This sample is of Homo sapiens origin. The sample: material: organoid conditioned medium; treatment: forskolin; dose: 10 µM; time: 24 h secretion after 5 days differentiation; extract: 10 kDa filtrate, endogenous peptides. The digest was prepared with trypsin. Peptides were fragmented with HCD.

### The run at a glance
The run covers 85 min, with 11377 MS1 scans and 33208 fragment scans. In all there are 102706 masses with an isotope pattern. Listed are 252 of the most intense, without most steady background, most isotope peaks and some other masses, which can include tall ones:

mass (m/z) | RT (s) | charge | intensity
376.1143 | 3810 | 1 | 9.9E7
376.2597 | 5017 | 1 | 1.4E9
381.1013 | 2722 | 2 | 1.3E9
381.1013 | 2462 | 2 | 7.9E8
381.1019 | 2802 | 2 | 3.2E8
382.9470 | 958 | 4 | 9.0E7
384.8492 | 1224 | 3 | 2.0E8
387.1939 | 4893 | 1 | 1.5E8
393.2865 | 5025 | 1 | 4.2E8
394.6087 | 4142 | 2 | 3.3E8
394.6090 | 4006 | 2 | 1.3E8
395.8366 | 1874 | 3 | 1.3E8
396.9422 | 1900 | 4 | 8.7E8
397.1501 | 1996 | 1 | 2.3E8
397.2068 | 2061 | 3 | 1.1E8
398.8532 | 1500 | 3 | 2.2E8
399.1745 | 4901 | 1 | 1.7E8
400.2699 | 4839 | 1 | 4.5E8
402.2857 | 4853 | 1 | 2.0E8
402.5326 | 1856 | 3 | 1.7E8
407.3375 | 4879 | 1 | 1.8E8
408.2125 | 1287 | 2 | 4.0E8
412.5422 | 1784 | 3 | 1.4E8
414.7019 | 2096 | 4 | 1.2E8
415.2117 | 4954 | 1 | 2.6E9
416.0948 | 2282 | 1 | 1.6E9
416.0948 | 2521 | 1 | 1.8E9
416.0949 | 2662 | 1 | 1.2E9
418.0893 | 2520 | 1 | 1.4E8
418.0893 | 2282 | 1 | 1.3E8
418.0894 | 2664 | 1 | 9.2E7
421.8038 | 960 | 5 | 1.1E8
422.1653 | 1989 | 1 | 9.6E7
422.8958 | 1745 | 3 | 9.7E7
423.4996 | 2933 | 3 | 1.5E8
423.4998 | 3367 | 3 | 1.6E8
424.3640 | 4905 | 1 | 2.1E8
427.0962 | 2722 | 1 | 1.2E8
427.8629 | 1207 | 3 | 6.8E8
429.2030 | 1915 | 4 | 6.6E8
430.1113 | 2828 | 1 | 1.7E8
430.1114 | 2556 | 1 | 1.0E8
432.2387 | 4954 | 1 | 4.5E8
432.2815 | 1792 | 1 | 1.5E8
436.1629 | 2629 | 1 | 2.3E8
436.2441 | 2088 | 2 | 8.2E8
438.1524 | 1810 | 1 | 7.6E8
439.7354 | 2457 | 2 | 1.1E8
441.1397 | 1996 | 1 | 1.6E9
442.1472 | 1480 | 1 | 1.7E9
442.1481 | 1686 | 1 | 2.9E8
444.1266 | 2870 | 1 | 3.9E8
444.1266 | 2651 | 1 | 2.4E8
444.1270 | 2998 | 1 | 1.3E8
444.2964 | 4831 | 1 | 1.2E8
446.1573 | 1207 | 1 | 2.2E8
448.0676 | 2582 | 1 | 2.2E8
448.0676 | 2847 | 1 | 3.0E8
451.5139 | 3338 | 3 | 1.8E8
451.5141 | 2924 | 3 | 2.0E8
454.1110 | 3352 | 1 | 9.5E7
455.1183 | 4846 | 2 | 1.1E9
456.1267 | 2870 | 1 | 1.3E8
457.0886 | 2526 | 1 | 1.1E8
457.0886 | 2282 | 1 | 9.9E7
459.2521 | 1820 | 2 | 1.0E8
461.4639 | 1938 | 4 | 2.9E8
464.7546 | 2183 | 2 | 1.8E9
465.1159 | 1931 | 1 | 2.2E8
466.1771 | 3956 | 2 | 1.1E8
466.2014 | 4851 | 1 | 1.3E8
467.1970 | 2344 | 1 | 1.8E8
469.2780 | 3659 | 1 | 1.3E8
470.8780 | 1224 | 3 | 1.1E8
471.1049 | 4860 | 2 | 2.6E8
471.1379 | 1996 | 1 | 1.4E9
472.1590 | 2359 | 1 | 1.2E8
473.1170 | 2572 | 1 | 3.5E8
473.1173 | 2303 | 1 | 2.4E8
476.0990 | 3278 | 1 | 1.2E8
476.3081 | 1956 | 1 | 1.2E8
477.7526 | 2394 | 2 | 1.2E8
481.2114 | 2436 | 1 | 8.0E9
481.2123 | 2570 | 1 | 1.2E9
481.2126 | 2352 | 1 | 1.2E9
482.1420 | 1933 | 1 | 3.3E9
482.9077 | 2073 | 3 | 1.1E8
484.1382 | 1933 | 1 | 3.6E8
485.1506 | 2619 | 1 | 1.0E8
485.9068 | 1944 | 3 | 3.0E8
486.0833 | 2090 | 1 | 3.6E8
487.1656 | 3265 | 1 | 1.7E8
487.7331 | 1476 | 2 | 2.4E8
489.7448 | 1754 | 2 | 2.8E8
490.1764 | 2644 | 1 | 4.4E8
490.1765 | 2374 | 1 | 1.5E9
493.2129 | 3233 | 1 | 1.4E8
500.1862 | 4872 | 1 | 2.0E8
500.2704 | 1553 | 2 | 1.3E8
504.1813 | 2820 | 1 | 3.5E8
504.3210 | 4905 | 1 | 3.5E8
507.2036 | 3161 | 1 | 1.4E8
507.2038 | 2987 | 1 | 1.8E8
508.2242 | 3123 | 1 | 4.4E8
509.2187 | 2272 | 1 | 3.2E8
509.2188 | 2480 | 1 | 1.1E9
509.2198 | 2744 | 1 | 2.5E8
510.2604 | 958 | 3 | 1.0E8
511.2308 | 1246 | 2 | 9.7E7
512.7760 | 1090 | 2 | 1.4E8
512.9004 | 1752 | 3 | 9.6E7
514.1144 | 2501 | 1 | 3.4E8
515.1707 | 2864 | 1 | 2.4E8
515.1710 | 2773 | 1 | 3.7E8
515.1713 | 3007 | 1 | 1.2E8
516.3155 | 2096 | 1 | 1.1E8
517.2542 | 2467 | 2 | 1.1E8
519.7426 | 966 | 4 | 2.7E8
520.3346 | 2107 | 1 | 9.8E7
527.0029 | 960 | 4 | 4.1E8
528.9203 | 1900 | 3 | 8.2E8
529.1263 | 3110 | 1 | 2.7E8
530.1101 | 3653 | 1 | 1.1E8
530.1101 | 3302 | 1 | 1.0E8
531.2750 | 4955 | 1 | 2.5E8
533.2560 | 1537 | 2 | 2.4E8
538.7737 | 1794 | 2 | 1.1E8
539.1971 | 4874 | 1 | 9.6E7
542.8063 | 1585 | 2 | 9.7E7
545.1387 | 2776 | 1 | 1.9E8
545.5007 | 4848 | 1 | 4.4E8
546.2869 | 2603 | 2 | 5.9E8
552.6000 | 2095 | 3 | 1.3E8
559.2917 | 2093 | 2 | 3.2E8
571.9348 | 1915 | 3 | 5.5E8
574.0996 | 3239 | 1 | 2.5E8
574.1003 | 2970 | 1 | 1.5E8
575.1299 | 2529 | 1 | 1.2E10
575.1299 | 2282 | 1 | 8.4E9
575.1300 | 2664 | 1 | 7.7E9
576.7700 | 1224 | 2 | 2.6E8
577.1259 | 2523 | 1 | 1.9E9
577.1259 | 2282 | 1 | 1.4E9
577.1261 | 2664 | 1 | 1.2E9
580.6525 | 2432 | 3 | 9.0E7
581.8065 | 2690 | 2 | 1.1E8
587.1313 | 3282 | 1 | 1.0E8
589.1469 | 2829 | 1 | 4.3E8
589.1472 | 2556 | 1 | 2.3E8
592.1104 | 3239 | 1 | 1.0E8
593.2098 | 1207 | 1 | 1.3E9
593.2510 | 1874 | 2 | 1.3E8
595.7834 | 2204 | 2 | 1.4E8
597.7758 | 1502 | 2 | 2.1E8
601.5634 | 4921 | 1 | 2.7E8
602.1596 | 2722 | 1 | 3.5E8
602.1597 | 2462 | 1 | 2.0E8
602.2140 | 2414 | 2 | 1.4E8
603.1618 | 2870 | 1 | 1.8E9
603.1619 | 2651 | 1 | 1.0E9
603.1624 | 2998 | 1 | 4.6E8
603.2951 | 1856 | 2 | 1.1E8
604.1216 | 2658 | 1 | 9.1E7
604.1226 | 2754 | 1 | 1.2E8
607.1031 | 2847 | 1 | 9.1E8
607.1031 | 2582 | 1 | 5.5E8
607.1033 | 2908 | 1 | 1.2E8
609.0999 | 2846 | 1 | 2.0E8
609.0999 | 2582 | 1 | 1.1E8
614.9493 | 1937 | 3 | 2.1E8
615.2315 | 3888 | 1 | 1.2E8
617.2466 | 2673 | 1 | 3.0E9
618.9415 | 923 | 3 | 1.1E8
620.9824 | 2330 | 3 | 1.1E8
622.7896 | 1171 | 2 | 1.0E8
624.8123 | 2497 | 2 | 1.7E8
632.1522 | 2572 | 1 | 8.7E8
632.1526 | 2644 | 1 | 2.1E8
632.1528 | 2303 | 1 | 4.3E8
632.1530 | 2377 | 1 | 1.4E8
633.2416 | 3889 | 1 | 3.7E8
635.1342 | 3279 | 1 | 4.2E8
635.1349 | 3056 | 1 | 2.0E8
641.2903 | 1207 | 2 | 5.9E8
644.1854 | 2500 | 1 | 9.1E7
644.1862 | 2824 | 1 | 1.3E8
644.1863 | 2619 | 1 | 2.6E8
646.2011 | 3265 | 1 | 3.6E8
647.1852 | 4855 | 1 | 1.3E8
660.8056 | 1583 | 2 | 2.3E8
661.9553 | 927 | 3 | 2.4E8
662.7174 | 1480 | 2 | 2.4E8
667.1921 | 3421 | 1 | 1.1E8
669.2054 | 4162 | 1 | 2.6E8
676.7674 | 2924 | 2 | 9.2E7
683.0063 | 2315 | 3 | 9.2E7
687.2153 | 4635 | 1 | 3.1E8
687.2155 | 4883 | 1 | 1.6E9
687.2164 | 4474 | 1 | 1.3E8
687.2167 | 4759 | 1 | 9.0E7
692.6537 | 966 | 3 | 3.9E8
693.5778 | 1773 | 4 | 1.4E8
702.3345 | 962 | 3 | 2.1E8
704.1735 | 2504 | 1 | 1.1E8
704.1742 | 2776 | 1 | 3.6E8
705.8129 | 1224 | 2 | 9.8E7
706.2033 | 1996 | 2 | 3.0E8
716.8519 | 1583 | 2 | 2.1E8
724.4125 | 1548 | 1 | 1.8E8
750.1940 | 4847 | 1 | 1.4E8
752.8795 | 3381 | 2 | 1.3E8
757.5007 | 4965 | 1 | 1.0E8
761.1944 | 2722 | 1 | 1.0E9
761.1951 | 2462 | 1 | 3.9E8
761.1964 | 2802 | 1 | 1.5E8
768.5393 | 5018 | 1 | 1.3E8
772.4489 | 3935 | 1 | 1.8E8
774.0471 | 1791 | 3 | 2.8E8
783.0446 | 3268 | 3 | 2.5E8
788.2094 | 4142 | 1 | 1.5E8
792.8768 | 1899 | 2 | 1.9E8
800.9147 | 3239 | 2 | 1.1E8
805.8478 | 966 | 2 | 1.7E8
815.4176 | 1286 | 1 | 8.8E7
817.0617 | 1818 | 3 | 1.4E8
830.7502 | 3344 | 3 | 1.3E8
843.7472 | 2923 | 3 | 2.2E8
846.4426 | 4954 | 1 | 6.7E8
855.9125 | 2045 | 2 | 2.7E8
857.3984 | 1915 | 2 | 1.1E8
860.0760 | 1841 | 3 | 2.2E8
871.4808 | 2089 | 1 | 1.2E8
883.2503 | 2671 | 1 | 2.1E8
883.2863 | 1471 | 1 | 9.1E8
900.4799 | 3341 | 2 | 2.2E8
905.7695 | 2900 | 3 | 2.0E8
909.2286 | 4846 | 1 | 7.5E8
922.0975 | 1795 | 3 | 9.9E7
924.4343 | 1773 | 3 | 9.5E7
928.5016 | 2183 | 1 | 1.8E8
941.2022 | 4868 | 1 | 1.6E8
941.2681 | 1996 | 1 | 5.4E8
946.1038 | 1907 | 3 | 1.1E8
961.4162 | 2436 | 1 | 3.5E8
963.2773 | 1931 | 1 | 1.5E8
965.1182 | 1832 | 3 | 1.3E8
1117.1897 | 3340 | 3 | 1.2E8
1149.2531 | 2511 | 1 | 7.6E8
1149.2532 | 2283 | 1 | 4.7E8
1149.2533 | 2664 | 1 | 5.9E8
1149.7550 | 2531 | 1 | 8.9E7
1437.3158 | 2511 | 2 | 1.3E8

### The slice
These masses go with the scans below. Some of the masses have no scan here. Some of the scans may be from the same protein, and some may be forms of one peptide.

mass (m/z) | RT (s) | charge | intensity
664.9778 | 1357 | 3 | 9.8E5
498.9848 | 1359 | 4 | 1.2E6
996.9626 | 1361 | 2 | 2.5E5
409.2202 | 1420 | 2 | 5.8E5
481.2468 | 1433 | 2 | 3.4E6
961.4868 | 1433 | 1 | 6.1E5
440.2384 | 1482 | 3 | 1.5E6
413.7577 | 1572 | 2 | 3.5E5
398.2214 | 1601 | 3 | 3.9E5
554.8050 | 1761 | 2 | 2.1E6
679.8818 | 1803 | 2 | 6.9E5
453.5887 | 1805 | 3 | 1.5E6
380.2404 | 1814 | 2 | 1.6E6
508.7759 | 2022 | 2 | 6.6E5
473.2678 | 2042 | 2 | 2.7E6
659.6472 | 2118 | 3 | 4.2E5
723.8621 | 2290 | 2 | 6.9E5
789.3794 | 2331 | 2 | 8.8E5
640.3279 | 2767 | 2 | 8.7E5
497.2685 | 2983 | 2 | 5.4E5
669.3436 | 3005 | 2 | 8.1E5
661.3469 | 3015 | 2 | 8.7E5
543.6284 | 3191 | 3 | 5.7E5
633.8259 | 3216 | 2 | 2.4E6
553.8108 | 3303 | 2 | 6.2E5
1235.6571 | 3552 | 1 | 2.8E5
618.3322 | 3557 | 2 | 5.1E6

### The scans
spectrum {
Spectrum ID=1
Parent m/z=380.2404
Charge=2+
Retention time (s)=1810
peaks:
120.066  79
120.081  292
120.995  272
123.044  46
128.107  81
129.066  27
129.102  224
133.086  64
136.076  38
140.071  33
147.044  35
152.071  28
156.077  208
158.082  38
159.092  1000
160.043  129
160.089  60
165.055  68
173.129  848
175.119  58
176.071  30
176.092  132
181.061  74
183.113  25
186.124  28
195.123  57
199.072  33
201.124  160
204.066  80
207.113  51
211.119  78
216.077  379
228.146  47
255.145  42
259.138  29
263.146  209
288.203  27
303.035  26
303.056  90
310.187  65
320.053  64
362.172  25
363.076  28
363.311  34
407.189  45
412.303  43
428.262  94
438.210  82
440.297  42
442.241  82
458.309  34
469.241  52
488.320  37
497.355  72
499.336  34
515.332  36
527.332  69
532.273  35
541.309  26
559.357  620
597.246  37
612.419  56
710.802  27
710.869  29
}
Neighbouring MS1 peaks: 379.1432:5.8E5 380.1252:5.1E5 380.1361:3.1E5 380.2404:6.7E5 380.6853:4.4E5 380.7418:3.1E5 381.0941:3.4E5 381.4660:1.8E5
Annotation:
- 120.066: y1+
- 173.129: a2+
- 183.113: b2-H2O+
- 201.124: b2+
- 428.262: b4+
- 440.297: internal-IARV
- 488.320: y4+
- 499.336: a5+
- 527.332: b5+
- 559.357: y5+
Assignment: SIARVLT, 0.95
Source protein: Large ribosomal subunit protein uL29 (RPL35, P42766)

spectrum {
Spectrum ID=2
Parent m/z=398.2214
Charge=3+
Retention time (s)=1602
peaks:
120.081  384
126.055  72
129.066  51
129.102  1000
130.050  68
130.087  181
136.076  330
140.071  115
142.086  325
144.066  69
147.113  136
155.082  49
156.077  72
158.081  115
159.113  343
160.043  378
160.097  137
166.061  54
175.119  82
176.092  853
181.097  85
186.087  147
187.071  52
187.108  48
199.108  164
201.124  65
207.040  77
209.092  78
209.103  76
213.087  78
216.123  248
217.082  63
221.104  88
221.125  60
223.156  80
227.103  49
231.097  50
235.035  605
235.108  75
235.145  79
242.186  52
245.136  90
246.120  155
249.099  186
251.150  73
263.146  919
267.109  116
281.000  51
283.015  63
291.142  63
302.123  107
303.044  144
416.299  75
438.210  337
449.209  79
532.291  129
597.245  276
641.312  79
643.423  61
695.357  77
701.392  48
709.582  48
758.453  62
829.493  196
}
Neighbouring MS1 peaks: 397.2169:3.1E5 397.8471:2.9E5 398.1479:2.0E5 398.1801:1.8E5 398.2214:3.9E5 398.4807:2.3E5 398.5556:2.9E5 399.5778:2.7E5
Annotation:
- 129.102: y1-H2O+
- 130.087: y1-NH3+
- 147.113: y1+
- 199.108: a2+
- 209.092: b2-H2O+
- 227.103: b2+
- 242.186: y2-H2O+
- 416.299: y3+
- 643.423: y5+
- 758.453: y6+
- 829.493: y7+
Assignment: PEHADNLRLK, 0.90
Source protein: Neutral alpha-glucosidase AB (GANAB, Q14697)

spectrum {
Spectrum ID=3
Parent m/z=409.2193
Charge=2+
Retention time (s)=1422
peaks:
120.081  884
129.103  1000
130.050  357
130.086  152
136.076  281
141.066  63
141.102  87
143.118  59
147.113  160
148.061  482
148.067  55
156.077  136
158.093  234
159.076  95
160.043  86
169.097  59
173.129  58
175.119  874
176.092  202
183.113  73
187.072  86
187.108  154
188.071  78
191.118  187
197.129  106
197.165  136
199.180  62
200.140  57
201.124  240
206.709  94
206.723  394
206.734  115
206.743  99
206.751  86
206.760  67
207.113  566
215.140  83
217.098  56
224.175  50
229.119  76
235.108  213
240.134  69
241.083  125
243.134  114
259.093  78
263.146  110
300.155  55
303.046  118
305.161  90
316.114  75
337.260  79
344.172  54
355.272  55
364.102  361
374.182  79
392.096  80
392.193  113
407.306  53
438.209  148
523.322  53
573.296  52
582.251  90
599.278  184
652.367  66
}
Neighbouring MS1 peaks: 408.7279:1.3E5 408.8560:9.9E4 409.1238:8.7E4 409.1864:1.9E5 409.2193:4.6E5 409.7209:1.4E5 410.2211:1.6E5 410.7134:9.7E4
Annotation:
- 130.050: y1-H2O+
- 148.061: y1+
- 224.175: b2-H2O+
- 259.093: y2-H2O+
- 316.114: y3-H2O+
- 337.260: b3-H2O+
- 355.272: b3+
- 523.322: b5-H2O+
- 652.367: b6-H2O+
Assignment: KLLEGEE, 0.30
Source protein: Keratin, type II cytoskeletal 8 (KRT8, P05787) (or a close relative), if the peptide is right

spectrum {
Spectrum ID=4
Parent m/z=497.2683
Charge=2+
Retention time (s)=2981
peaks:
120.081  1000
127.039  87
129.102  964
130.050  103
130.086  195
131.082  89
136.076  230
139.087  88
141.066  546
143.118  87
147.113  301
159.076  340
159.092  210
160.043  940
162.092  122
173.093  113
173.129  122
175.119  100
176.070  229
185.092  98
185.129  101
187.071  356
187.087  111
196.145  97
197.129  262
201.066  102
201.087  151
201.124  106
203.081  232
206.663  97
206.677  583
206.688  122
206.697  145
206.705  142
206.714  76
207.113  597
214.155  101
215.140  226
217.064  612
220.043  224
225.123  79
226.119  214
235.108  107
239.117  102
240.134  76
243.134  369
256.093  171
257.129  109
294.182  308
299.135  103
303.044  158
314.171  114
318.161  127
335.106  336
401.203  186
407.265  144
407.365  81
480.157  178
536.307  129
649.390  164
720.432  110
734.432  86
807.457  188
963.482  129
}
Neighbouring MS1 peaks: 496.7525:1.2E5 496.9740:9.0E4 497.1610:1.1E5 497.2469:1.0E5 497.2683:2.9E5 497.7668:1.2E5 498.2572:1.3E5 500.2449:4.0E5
Annotation:
- 120.081: immonium F
- 129.102: y1-H2O+
- 130.086: y1-NH3+
- 147.113: y1+
- 159.076: a2+
- 187.071: b2+
- 256.093: b3-H2O+
- 294.182: y2+
- 314.171: internal-ALE
- 401.203: internal-SALE
- 407.265: y3+
- 536.307: y4+
- 649.390: y5+
- 720.432: y6+
- 807.457: y7+
Assignment: ADSALEIFK, 0.99
Source protein: Transforming growth factor-beta-induced protein ig-h3 (TGFBI, Q15582)

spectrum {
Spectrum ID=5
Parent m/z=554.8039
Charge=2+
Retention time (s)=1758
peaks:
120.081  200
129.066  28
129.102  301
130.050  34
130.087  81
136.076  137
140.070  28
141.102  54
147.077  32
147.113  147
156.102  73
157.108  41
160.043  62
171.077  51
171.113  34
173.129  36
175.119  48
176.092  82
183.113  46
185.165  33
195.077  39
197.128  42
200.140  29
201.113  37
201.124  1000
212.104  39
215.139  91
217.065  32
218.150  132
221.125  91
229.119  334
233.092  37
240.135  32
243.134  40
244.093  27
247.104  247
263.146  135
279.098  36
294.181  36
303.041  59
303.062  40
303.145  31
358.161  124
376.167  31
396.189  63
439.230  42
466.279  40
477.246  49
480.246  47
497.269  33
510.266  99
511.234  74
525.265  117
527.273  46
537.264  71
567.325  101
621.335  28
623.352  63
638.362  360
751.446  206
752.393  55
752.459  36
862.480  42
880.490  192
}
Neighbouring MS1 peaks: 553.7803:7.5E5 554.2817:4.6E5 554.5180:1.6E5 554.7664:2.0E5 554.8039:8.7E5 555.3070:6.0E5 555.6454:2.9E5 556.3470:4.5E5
Annotation:
- 129.102: y1-H2O+
- 130.087: y1-NH3+
- 136.076: immonium Y
- 147.113: y1+
- 201.124: a2+
- 215.139: internal-IE-CO
- 229.119: b2+
- 243.134: internal-IE
- 358.161: b3+
- 466.279: y3+
- 567.325: y4+
- 621.335: y5-NH3+
- 638.362: y5+
- 751.446: y6+
- 862.480: y7-H2O+
- 880.490: y7+
Assignment: DIEIATYRK, 0.99
Source protein: Keratin, type II cytoskeletal 8 (KRT8, P05787) (or a close relative)

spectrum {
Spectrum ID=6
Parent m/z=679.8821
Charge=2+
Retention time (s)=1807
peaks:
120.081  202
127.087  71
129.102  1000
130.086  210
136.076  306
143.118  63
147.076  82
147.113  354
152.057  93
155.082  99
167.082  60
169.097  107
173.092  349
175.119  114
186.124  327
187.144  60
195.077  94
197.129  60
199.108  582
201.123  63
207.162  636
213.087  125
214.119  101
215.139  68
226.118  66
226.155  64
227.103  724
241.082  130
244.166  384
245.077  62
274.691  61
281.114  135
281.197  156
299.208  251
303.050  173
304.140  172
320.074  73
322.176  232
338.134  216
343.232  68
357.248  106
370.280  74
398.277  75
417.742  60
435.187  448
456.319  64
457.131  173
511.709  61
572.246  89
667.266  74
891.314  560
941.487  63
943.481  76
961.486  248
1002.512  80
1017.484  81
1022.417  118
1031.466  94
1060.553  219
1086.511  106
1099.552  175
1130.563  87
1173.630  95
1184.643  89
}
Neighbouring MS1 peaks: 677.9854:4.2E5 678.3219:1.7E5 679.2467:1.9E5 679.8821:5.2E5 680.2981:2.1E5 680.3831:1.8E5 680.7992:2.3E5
Annotation:
- 129.102: y1-H2O+
- 130.086: y1-NH3+
- 147.113: y1+
- 169.097: b2-NH3+
- 186.124: b2+
- 226.155: y2-H2O+
- 244.166: y2+
- 281.197: b3-H2O+
- 299.208: b3+
- 357.248: y3+
- 370.280: a4+
- 398.277: b4+
- 456.319: y4+
- 943.481: y9-H2O+
- 961.486: y9+
- 1002.512: b10+
- 1060.553: y10+
- 1173.630: y11+
Assignment: GKLVSESSDVLPK, 0.99
Source protein: Keratin, type II cytoskeletal 8 (KRT8, P05787) (or a close relative)

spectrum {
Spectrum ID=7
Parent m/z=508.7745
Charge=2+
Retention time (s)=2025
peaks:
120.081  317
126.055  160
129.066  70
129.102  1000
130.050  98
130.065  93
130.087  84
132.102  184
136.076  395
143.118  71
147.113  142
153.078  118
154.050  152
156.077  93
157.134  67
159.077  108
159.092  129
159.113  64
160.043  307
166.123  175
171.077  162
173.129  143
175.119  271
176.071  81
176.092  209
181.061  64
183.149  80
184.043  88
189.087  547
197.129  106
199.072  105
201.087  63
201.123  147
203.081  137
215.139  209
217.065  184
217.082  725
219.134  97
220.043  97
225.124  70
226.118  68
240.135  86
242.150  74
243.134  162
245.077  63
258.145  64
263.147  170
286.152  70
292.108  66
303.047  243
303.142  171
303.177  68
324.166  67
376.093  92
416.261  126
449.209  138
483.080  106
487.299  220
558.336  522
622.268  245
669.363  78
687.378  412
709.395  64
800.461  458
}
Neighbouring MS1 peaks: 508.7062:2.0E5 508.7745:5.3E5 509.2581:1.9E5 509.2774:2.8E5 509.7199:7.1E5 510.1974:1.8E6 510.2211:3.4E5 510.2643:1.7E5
Annotation:
- 175.119: y1+
- 189.087: a2+
- 199.072: b2-H2O+
- 217.082: b2+
- 286.152: y2-NH3+
- 303.177: y2+
- 416.261: y3+
- 487.299: y4+
- 558.336: y5+
- 669.363: y6-H2O+
- 687.378: y6+
- 800.461: y7+
Assignment: SELEAALQR, 0.99
Source protein: Keratin, type II cytoskeletal 8 (KRT8, P05787) (or a close relative)

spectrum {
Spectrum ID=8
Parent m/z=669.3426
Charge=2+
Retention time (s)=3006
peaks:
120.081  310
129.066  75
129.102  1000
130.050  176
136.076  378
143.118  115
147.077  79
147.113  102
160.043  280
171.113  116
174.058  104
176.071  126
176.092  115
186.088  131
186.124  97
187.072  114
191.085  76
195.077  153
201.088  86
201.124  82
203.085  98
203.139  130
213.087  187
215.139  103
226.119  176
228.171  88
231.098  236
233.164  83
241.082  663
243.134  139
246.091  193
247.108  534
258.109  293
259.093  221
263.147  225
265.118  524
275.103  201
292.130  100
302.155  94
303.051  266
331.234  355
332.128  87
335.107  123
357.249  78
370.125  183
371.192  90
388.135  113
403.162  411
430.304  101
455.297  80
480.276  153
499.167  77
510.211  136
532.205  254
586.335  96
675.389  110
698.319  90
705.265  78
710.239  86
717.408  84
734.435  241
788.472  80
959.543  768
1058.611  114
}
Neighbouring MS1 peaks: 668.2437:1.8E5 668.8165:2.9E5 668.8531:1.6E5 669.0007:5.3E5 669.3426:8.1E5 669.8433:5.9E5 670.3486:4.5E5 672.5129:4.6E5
Annotation:
- 136.076: immonium Y
- 203.139: y2+
- 265.118: a2+
- 275.103: b2-H2O+
- 331.234: y3+
- 371.192: internal-QEL
- 403.162: b3-H2O+
- 430.304: y4+
- 455.297: internal-NVKL
- 532.205: b4-H2O+
- 675.389: y6+
- 788.472: y7+
Assignment: EYQELMNVKLA, 0.99
Source protein: Keratin, type II cytoskeletal 8 (KRT8, P05787) (or a close relative)

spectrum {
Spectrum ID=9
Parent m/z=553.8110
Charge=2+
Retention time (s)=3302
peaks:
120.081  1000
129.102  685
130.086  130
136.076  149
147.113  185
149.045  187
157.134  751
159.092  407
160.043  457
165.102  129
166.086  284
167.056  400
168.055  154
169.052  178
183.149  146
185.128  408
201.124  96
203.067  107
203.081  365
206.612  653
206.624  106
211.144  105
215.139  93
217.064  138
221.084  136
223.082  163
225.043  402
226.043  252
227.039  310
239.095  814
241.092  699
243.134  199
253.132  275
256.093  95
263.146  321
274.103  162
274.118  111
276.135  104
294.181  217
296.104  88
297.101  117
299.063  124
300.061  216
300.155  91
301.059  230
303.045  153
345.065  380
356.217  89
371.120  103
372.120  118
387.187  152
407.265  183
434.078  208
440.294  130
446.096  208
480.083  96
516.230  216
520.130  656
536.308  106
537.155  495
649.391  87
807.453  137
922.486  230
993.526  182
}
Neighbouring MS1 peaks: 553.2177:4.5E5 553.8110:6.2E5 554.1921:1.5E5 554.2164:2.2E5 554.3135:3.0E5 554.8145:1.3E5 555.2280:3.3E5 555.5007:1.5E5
Compared with scan 4, this peptide measures about 113.09 Da heavier. Shared peaks include scan 4's y1+, y2+, y3+, y4+, y5+ and y7+. Shifted by that mass: that scan's b2+ to 300.155 (b3+ here).
Annotation:
- 120.081: immonium F
- 129.102: y1-H2O+
- 130.086: y1-NH3+
- 147.113: y1+
- 157.134: a2+
- 185.128: b2+
- 256.093: internal-ADS-H2O
- 274.103: internal-ADS
- 294.181: y2+
- 300.155: b3+
- 356.217: internal-LEI
- 387.187: b4+
- 407.265: y3+
- 536.308: y4+
- 649.391: y5+
- 807.453: y7+
- 922.486: y8+
- 993.526: y9+
Assignment: LADSALEIFK, 0.99
Source protein: Transforming growth factor-beta-induced protein ig-h3 (TGFBI, Q15582)

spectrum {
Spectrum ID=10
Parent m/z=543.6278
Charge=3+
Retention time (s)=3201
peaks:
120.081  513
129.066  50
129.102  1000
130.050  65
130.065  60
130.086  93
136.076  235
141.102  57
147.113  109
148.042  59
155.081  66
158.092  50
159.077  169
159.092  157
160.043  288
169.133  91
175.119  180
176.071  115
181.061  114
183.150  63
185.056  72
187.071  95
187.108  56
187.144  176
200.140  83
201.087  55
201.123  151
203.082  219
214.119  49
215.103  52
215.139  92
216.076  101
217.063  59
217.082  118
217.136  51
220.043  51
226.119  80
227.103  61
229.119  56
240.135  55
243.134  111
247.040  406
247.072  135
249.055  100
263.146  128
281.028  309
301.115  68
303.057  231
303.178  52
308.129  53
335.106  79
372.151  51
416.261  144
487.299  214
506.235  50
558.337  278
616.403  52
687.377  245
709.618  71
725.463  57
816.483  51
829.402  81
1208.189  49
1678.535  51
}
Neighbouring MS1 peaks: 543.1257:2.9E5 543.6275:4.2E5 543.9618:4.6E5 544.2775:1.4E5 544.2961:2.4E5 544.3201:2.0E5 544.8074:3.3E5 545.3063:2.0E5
Compared with scan 7, this peptide measures about 612.33 Da heavier. The peaks in common include scan 7's y1+, y2+, y3+, y4+, y5+ and y6+. Shifted by that mass: scan 7's b2+ to 829.402 (b8+ here).
Annotation:
- 158.092: y1-NH3+
- 159.077: a2+
- 175.119: y1+
- 187.071: b2+
- 301.115: b3+
- 303.178: y2+
- 372.151: b4+
- 416.261: y3+
- 487.299: y4+
- 558.337: y5+
- 687.377: y6+
- 829.402: b8+
Assignment: DANAKLSELEAALQR, 0.99
Source protein: Keratin, type II cytoskeletal 8 (KRT8, P05787) (or a close relative)

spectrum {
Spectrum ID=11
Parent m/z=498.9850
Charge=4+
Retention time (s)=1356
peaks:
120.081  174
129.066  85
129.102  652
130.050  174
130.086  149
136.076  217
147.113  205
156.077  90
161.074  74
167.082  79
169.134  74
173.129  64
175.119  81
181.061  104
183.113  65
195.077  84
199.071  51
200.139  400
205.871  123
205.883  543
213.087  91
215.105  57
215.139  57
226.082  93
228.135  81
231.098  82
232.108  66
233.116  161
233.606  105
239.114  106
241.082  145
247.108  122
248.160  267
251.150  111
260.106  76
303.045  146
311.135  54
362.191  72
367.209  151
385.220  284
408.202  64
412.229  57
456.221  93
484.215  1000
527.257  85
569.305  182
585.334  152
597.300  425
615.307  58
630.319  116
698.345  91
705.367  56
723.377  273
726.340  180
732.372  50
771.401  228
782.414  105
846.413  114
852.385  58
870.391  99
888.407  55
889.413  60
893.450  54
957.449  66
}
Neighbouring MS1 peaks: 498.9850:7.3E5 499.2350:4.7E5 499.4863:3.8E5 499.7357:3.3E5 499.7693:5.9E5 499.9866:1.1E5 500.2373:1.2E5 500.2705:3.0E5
Annotation:
- 129.102: y1-H2O+
- 130.086: y1-NH3+
- 147.113: y1+
- 231.098: a2+
- 241.082: b2-H2O+
- 248.160: y2+
- 367.209: y3-H2O+
- 385.220: y3+
- 484.215: b4-H2O+
- 585.334: y5+
- 597.300: b5-H2O+
- 615.307: b5+
- 726.340: b6-H2O+
- 732.372: y6+
- 782.414: y7-CH4SO+
- 846.413: y7+
- 870.391: b8-H2O+
- 888.407: b8+
- 889.413: b8+ iso1
- 957.449: y8-NH3+
Assignment: EESRLESGMQNM(+15.99)SIHTK, 0.99
Source protein: Keratin, type II cytoskeletal 8 (KRT8, P05787) (or a close relative)

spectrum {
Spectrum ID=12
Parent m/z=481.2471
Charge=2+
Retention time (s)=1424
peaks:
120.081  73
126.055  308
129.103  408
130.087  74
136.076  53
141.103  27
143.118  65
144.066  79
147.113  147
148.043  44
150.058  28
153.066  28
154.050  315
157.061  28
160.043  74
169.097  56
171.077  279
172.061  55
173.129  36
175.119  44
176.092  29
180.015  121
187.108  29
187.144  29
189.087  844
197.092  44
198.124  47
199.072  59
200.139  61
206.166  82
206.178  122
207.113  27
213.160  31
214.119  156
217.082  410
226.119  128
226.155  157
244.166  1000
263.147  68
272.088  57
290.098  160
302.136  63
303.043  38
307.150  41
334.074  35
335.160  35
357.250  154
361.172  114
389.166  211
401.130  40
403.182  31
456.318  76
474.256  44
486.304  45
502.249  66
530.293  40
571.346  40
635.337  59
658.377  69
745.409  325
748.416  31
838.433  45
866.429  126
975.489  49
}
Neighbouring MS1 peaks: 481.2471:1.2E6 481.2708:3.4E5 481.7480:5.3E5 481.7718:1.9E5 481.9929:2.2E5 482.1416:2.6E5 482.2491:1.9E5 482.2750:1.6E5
Against scan 6, this peptide measures about 397.27 Da lighter. Shared peaks include that scan's y1+, y2+, y3+ and y4+.
Annotation:
- 129.103: y1-H2O+
- 130.087: y1-NH3+
- 147.113: y1+
- 189.087: a2+
- 199.072: b2-H2O+
- 213.160: internal-VL
- 217.082: b2+
- 226.155: y2-H2O+
- 244.166: y2+
- 272.088: internal-SSD-H2O
- 290.098: internal-SSD
- 302.136: internal-SDV
- 357.250: y3+
- 389.166: internal-SSDV
- 456.318: y4+
- 571.346: y5+
- 658.377: y6+
- 745.409: y7+
Assignment: SESSDVLPK, 0.99
Source protein: Keratin, type II cytoskeletal 8 (KRT8, P05787) (or a close relative)

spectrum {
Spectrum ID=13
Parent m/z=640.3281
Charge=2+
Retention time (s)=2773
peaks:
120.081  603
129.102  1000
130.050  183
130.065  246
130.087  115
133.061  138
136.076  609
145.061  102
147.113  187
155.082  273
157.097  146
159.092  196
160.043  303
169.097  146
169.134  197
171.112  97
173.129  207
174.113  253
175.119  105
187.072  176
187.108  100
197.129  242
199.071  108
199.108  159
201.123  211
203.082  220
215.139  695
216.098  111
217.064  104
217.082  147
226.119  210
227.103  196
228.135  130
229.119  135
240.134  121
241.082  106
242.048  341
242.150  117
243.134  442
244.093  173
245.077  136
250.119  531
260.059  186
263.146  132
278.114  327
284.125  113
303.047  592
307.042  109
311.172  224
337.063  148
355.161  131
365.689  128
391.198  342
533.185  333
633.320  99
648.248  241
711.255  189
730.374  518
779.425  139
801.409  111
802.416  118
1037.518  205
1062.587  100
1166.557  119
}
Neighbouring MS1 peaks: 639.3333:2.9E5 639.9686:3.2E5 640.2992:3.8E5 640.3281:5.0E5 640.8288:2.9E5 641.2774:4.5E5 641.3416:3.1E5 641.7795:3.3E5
Annotation:
- 129.102: y1-H2O+
- 130.087: y1-NH3+
- 136.076: immonium Y
- 147.113: y1+
- 215.139: a2+
- 243.134: b2+
- 779.425: y6+
- 1037.518: y8+
- 1166.557: y9+
Assignment: LEEEYENLLK, 0.70
Source protein: Desmoplakin (DSP, P15924), if the peptide is right

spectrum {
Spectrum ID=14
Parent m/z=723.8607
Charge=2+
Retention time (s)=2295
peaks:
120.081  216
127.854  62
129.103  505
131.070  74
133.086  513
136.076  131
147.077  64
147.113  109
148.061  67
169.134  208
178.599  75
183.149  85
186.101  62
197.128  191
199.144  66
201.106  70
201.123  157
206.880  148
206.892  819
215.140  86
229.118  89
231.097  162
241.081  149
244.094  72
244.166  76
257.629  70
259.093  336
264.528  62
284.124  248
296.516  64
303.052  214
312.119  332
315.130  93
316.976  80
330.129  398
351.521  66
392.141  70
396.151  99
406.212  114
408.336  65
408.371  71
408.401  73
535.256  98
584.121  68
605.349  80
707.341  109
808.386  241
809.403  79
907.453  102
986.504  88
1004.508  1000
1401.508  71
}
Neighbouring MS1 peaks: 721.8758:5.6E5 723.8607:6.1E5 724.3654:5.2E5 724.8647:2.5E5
Annotation:
- 129.103: y1-H2O+
- 147.113: y1+
- 201.123: y2-NH3+
- 231.097: a2+
- 241.081: b2-H2O+
- 259.093: b2+
- 312.119: b3-H2O+
- 330.129: b3+
- 406.212: y4+
- 535.256: y5+
- 707.341: y7+
- 808.386: y8+
- 907.453: y9+
- 986.504: y10-H2O+
- 1004.508: y10+
Assignment: EEALPVTTAEGMAK, 0.99
Source protein: Histone H1.10 (H1-10, Q92522)

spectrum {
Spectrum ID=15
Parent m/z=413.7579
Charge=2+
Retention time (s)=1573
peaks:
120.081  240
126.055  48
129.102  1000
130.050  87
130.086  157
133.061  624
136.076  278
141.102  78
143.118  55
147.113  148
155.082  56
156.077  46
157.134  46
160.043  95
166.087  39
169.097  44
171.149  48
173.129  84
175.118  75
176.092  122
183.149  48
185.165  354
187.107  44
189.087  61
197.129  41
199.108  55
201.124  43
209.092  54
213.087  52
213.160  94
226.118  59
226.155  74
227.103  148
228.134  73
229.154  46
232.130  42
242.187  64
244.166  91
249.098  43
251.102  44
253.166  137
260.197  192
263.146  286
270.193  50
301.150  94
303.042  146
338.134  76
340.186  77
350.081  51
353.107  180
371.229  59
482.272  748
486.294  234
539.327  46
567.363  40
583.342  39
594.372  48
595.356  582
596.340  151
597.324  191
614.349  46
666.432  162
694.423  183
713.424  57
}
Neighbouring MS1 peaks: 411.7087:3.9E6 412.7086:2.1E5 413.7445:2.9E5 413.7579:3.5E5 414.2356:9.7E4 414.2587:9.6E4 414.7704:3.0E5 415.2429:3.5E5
Annotation:
- 129.102: y1-H2O+
- 130.086: y1-NH3+
- 147.113: y1+
- 185.165: a2+
- 213.160: b2+
- 242.187: y2-H2O+
- 260.197: y2+
- 371.229: y3-H2O+
- 486.294: y4+
- 596.340: y5-H2O+
- 597.324: y5-NH3+
- 614.349: y5+
- 713.424: y6+
Assignment: IVQPELK, 0.99
Source protein: Desmoplakin (DSP, P15924) (or a close relative)

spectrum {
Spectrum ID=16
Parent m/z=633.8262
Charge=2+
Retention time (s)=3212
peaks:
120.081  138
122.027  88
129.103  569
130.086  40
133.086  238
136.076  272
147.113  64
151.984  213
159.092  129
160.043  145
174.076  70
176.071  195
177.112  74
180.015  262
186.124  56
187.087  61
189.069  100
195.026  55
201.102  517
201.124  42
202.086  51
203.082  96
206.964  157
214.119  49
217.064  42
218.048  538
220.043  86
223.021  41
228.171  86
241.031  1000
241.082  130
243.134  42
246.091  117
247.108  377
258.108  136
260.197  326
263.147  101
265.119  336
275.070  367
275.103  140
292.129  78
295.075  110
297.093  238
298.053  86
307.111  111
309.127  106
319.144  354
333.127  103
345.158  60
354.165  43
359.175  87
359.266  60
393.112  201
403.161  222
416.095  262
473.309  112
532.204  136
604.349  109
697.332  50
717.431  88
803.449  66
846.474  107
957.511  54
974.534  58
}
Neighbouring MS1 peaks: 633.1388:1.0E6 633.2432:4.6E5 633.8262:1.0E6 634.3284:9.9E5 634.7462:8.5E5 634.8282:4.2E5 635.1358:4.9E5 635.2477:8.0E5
Against scan 8, the neutral mass is about 71.03 Da lighter. Moved by the same mass: scan 8's y3+ to 260.197 (y2+ here), y4+ to 359.266 (y3+ here), y6+ to 604.349 (y5+ here), y7+ to 717.431 (y6+ here).
Annotation:
- 136.076: immonium Y
- 260.197: y2+
- 265.119: a2+
- 275.103: b2-H2O+
- 359.266: y3+
- 403.161: b3-H2O+
- 473.309: y4+
- 532.204: b4-H2O+
- 604.349: y5+
- 717.431: y6+
- 846.474: y7+
- 957.511: y8-NH3+
- 974.534: y8+
Assignment: EYQELMNVKL, 0.99
Source protein: Keratin, type II cytoskeletal 8 (KRT8, P05787) (or a close relative)

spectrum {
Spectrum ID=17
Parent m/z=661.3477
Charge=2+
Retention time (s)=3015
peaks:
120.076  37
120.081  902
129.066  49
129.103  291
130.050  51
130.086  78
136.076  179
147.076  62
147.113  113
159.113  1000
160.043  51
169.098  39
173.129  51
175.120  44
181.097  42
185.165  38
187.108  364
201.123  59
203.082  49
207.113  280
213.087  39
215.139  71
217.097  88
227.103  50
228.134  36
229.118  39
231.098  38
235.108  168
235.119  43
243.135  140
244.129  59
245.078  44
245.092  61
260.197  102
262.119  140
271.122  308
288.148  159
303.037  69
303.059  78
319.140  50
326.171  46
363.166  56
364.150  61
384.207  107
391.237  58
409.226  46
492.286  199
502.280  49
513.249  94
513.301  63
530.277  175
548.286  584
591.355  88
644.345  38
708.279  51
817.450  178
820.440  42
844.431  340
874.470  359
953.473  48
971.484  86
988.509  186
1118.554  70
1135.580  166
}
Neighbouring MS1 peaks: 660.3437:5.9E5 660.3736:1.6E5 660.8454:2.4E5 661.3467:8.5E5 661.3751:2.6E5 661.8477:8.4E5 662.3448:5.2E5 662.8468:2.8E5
Annotation:
- 120.081: immonium F
- 129.103: y1-H2O+
- 130.086: y1-NH3+
- 147.113: y1+
- 159.113: a2+
- 169.098: b2-H2O+
- 173.129: internal-VT-CO
- 187.108: b2+
- 201.123: internal-VT
- 227.103: internal-PE
- 229.118: internal-EV
- 260.197: y2+
- 262.119: internal-FN
- 319.140: internal-FNG
- 326.171: internal-PEV
- 391.237: y3+
- 409.226: y7++
- 492.286: y4+
- 591.355: y5+
- 817.450: y7+
- 874.470: y8+
- 971.484: y9-NH3+
- 988.509: y9+
- 1118.554: y10-NH3+
- 1135.580: y10+
Assignment: SVFNGPEVTMLK, 0.99
Source protein: Neutral alpha-glucosidase AB (GANAB, Q14697)

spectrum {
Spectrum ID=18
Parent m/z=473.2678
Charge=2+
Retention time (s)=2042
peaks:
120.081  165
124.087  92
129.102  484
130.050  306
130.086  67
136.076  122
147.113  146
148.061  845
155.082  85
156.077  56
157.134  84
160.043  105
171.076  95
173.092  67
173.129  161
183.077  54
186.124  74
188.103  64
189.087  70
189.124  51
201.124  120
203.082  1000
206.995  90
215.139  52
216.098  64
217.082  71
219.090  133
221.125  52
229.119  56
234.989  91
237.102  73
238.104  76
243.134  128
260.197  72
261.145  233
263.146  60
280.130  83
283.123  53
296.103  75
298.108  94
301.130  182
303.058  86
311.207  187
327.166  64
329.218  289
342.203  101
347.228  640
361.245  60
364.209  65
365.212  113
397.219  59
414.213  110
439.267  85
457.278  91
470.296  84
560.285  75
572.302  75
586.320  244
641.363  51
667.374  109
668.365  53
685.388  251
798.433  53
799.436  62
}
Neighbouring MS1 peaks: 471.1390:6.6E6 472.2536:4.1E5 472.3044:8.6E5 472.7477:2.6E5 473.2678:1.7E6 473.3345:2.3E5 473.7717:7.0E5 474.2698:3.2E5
Annotation:
- 130.050: y1-H2O+
- 148.061: y1+
- 188.103: a2+
- 216.098: b2+
- 243.134: y2-H2O+
- 261.145: y2+
- 327.166: b3-NH3+
- 342.203: y3-H2O+
- 439.267: b4-H2O+
- 457.278: b4+
- 470.296: internal-KIEV
- 586.320: b5+
- 667.374: b6-H2O+
- 668.365: b6-NH3+
- 685.388: b6+
Assignment: NTKIEVLE, 0.98
Source protein: Desmoplakin (DSP, P15924)

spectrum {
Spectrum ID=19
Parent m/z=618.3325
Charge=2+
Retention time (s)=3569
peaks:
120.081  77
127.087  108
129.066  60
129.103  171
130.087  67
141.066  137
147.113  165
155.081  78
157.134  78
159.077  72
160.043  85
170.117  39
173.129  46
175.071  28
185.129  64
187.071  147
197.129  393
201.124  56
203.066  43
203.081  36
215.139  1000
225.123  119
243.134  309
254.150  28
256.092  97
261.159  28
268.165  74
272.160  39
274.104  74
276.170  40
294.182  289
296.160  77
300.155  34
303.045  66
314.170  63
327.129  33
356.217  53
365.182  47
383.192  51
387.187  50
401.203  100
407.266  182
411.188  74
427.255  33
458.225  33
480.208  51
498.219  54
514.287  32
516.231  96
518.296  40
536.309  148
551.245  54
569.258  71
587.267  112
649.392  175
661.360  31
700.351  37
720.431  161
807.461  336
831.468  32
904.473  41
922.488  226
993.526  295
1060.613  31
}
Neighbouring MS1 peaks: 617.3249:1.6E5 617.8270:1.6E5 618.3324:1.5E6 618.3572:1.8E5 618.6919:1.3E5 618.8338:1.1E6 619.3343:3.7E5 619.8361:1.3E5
Against scan 9, this peptide measures about 129.04 Da heavier. The peaks in common include that scan's y1+, y2+, y3+, y4+, y5+, y7+, y8+ and y9+. Moved by the same mass: scan 9's b2+ to 314.170 (b3+ here), b4+ to 516.231 (b5+ here).
Annotation:
- 120.081: immonium F
- 129.103: y1-H2O+
- 130.087: y1-NH3+
- 141.066: internal-SA-H2O
- 147.113: y1+
- 157.134: internal-LA-CO
- 159.077: internal-SA
- 175.071: internal-DS-CO
- 185.129: internal-LA
- 187.071: internal-AD
- 203.066: internal-DS
- 215.139: a2+
- 225.123: b2-H2O+
- 243.134: b2+
- 254.150: internal-SAL-H2O
- 256.092: internal-ADS-H2O
- 261.159: internal-IF
- 272.160: internal-SAL
- 274.104: internal-ADS
- 276.170: y2-H2O+
- 294.182: y2+
- 296.160: b3-H2O+
- 300.155: internal-LAD
- 314.170: b3+
- 356.217: internal-LEI
- 387.187: internal-LADS
- 401.203: internal-SALE
- 407.266: y3+
- 411.188: b4-H2O+
- 427.255: internal-ALEI
- 498.219: b5-H2O+
- 516.231: b5+
- 518.296: y4-H2O+
- 536.309: y4+
- 569.258: b6-H2O+
- 587.267: b6+
- 649.392: y5+
- 700.351: b7+
- 720.431: y6+
- 807.461: y7+
- 904.473: y8-H2O+
- 922.488: y8+
- 993.526: y9+
Assignment: ELADSALEIFK, 0.99
Source protein: Transforming growth factor-beta-induced protein ig-h3 (TGFBI, Q15582)

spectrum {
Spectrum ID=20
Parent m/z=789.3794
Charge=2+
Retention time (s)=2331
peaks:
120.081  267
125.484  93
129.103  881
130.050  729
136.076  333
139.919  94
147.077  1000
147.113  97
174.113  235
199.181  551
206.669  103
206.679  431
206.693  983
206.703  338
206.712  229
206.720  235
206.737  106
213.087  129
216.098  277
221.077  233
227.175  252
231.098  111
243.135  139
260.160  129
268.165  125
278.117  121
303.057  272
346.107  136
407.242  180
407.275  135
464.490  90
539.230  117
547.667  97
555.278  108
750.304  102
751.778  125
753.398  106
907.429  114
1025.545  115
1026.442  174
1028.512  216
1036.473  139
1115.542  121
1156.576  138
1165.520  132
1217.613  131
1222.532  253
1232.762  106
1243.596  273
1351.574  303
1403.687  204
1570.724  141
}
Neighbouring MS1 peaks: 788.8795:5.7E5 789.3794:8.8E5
Annotation:
- 130.050: y1-NH3+
- 147.077: y1+
- 199.181: a2+
- 227.175: b2+
- 278.117: y2+
- 907.429: y8+
- 1036.473: y9+
- 1156.576: b10+
- 1165.520: y10+
- 1222.532: y11+
- 1351.574: y12+
Assignment: LLEGEESRLESGMQ, 0.99
Source protein: Keratin, type II cytoskeletal 8 (KRT8, P05787) (or a close relative)

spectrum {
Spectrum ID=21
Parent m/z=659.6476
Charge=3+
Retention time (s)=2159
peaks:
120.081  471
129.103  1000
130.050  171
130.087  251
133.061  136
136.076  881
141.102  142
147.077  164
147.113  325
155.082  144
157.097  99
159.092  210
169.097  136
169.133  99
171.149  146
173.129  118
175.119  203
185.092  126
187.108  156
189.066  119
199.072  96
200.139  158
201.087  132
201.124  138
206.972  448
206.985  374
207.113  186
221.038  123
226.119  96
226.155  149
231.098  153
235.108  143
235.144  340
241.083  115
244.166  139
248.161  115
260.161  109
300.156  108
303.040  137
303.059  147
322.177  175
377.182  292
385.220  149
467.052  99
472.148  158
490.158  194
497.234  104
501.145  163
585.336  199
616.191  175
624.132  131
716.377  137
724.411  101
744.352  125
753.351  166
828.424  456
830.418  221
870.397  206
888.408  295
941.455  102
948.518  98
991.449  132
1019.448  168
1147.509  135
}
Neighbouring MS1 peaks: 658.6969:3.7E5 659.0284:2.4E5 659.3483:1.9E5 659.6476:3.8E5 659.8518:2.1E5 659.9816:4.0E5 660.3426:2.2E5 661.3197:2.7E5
Against scan 11, this peptide measures about 15.99 Da lighter. Shared peaks include scan 11's b8+, y1+, y2+, y3+ and y5+. Moved by the same mass: scan 11's y6+ to 716.377, y7+ to 830.418.
Annotation:
- 129.103: y1-H2O+
- 130.087: y1-NH3+
- 147.113: y1+
- 231.098: a2+
- 241.083: b2-H2O+
- 248.161: y2+
- 385.220: y3+
- 585.336: y5+
- 716.377: y6+
- 744.352: b6+
- 830.418: y7+
- 870.397: b8-H2O+
- 888.408: b8+
- 941.455: y8-NH3+
- 991.449: a9+
- 1019.448: b9+
- 1147.509: b10+
Assignment: EESRLESGMQNMSIHTK, 0.99
Source protein: Keratin, type II cytoskeletal 8 (KRT8, P05787) (or a close relative)

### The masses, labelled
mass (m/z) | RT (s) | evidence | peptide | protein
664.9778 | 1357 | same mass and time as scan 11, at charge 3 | EESRLESGMQNM(+15.99)SIHTK | KRT8 (or a close relative)
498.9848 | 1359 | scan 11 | EESRLESGMQNM(+15.99)SIHTK | KRT8 (or a close relative)
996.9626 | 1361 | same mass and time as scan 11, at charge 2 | EESRLESGMQNM(+15.99)SIHTK | KRT8 (or a close relative)
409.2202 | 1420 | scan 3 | KLLEGEE (only a guess) | KRT8 (or a close relative), if the peptide is right
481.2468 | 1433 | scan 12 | SESSDVLPK | KRT8 (or a close relative)
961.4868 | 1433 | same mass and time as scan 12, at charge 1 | SESSDVLPK | KRT8 (or a close relative)
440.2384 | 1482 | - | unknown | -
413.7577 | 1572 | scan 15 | IVQPELK | DSP (or a close relative)
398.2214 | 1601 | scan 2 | PEHADNLRLK | GANAB
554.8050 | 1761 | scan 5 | DIEIATYRK | KRT8 (or a close relative)
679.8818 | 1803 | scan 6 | GKLVSESSDVLPK | KRT8 (or a close relative)
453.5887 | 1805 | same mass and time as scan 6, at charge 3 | GKLVSESSDVLPK | KRT8 (or a close relative)
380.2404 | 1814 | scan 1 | SIARVLT | RPL35
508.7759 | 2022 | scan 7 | SELEAALQR | KRT8 (or a close relative)
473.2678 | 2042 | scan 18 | NTKIEVLE | DSP
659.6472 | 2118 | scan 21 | EESRLESGMQNMSIHTK | KRT8 (or a close relative)
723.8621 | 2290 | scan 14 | EEALPVTTAEGMAK | H1-10
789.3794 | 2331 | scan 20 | LLEGEESRLESGMQ | KRT8 (or a close relative)
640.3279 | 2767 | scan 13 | LEEEYENLLK (uncertain) | DSP, if the peptide is right
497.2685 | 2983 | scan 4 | ADSALEIFK | TGFBI
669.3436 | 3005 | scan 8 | EYQELMNVKLA | KRT8 (or a close relative)
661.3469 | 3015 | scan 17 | SVFNGPEVTMLK | GANAB
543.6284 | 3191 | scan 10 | DANAKLSELEAALQR | KRT8 (or a close relative)
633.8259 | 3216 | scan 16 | EYQELMNVKL | KRT8 (or a close relative)
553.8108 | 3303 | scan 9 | LADSALEIFK | TGFBI
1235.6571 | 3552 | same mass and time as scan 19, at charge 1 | ELADSALEIFK | TGFBI
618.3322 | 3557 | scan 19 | ELADSALEIFK | TGFBI

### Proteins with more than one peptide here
- Scans 2 and 17: 2 peptides of Neutral alpha-glucosidase AB (GANAB, Q14697). These scans cover residues 260-269 and 547-558 of its 944 residues.
- Scans 4, 9 and 19: 3 peptides of Transforming growth factor-beta-induced protein ig-h3 (TGFBI, Q15582). These scans cover residues 645-655 of its 683 residues.
- Scans 5, 6, 7, 8, 10, 11, 12, 16, 20 and 21: 9 peptides of Keratin, type II cytoskeletal 8 (KRT8, P05787). These scans cover residues 348-362, 373-383, 385-414 and 471-483 of its 483 residues. 3 of the peptides could also come from a close relative. Scan 3 may belong here too.
- Scans 15 and 18: 2 peptides of Desmoplakin (DSP, P15924). These scans cover residues 88-94 and 1031-1038 of its 2871 residues. 1 of the peptides could also come from a close relative. Scan 13 may belong here too.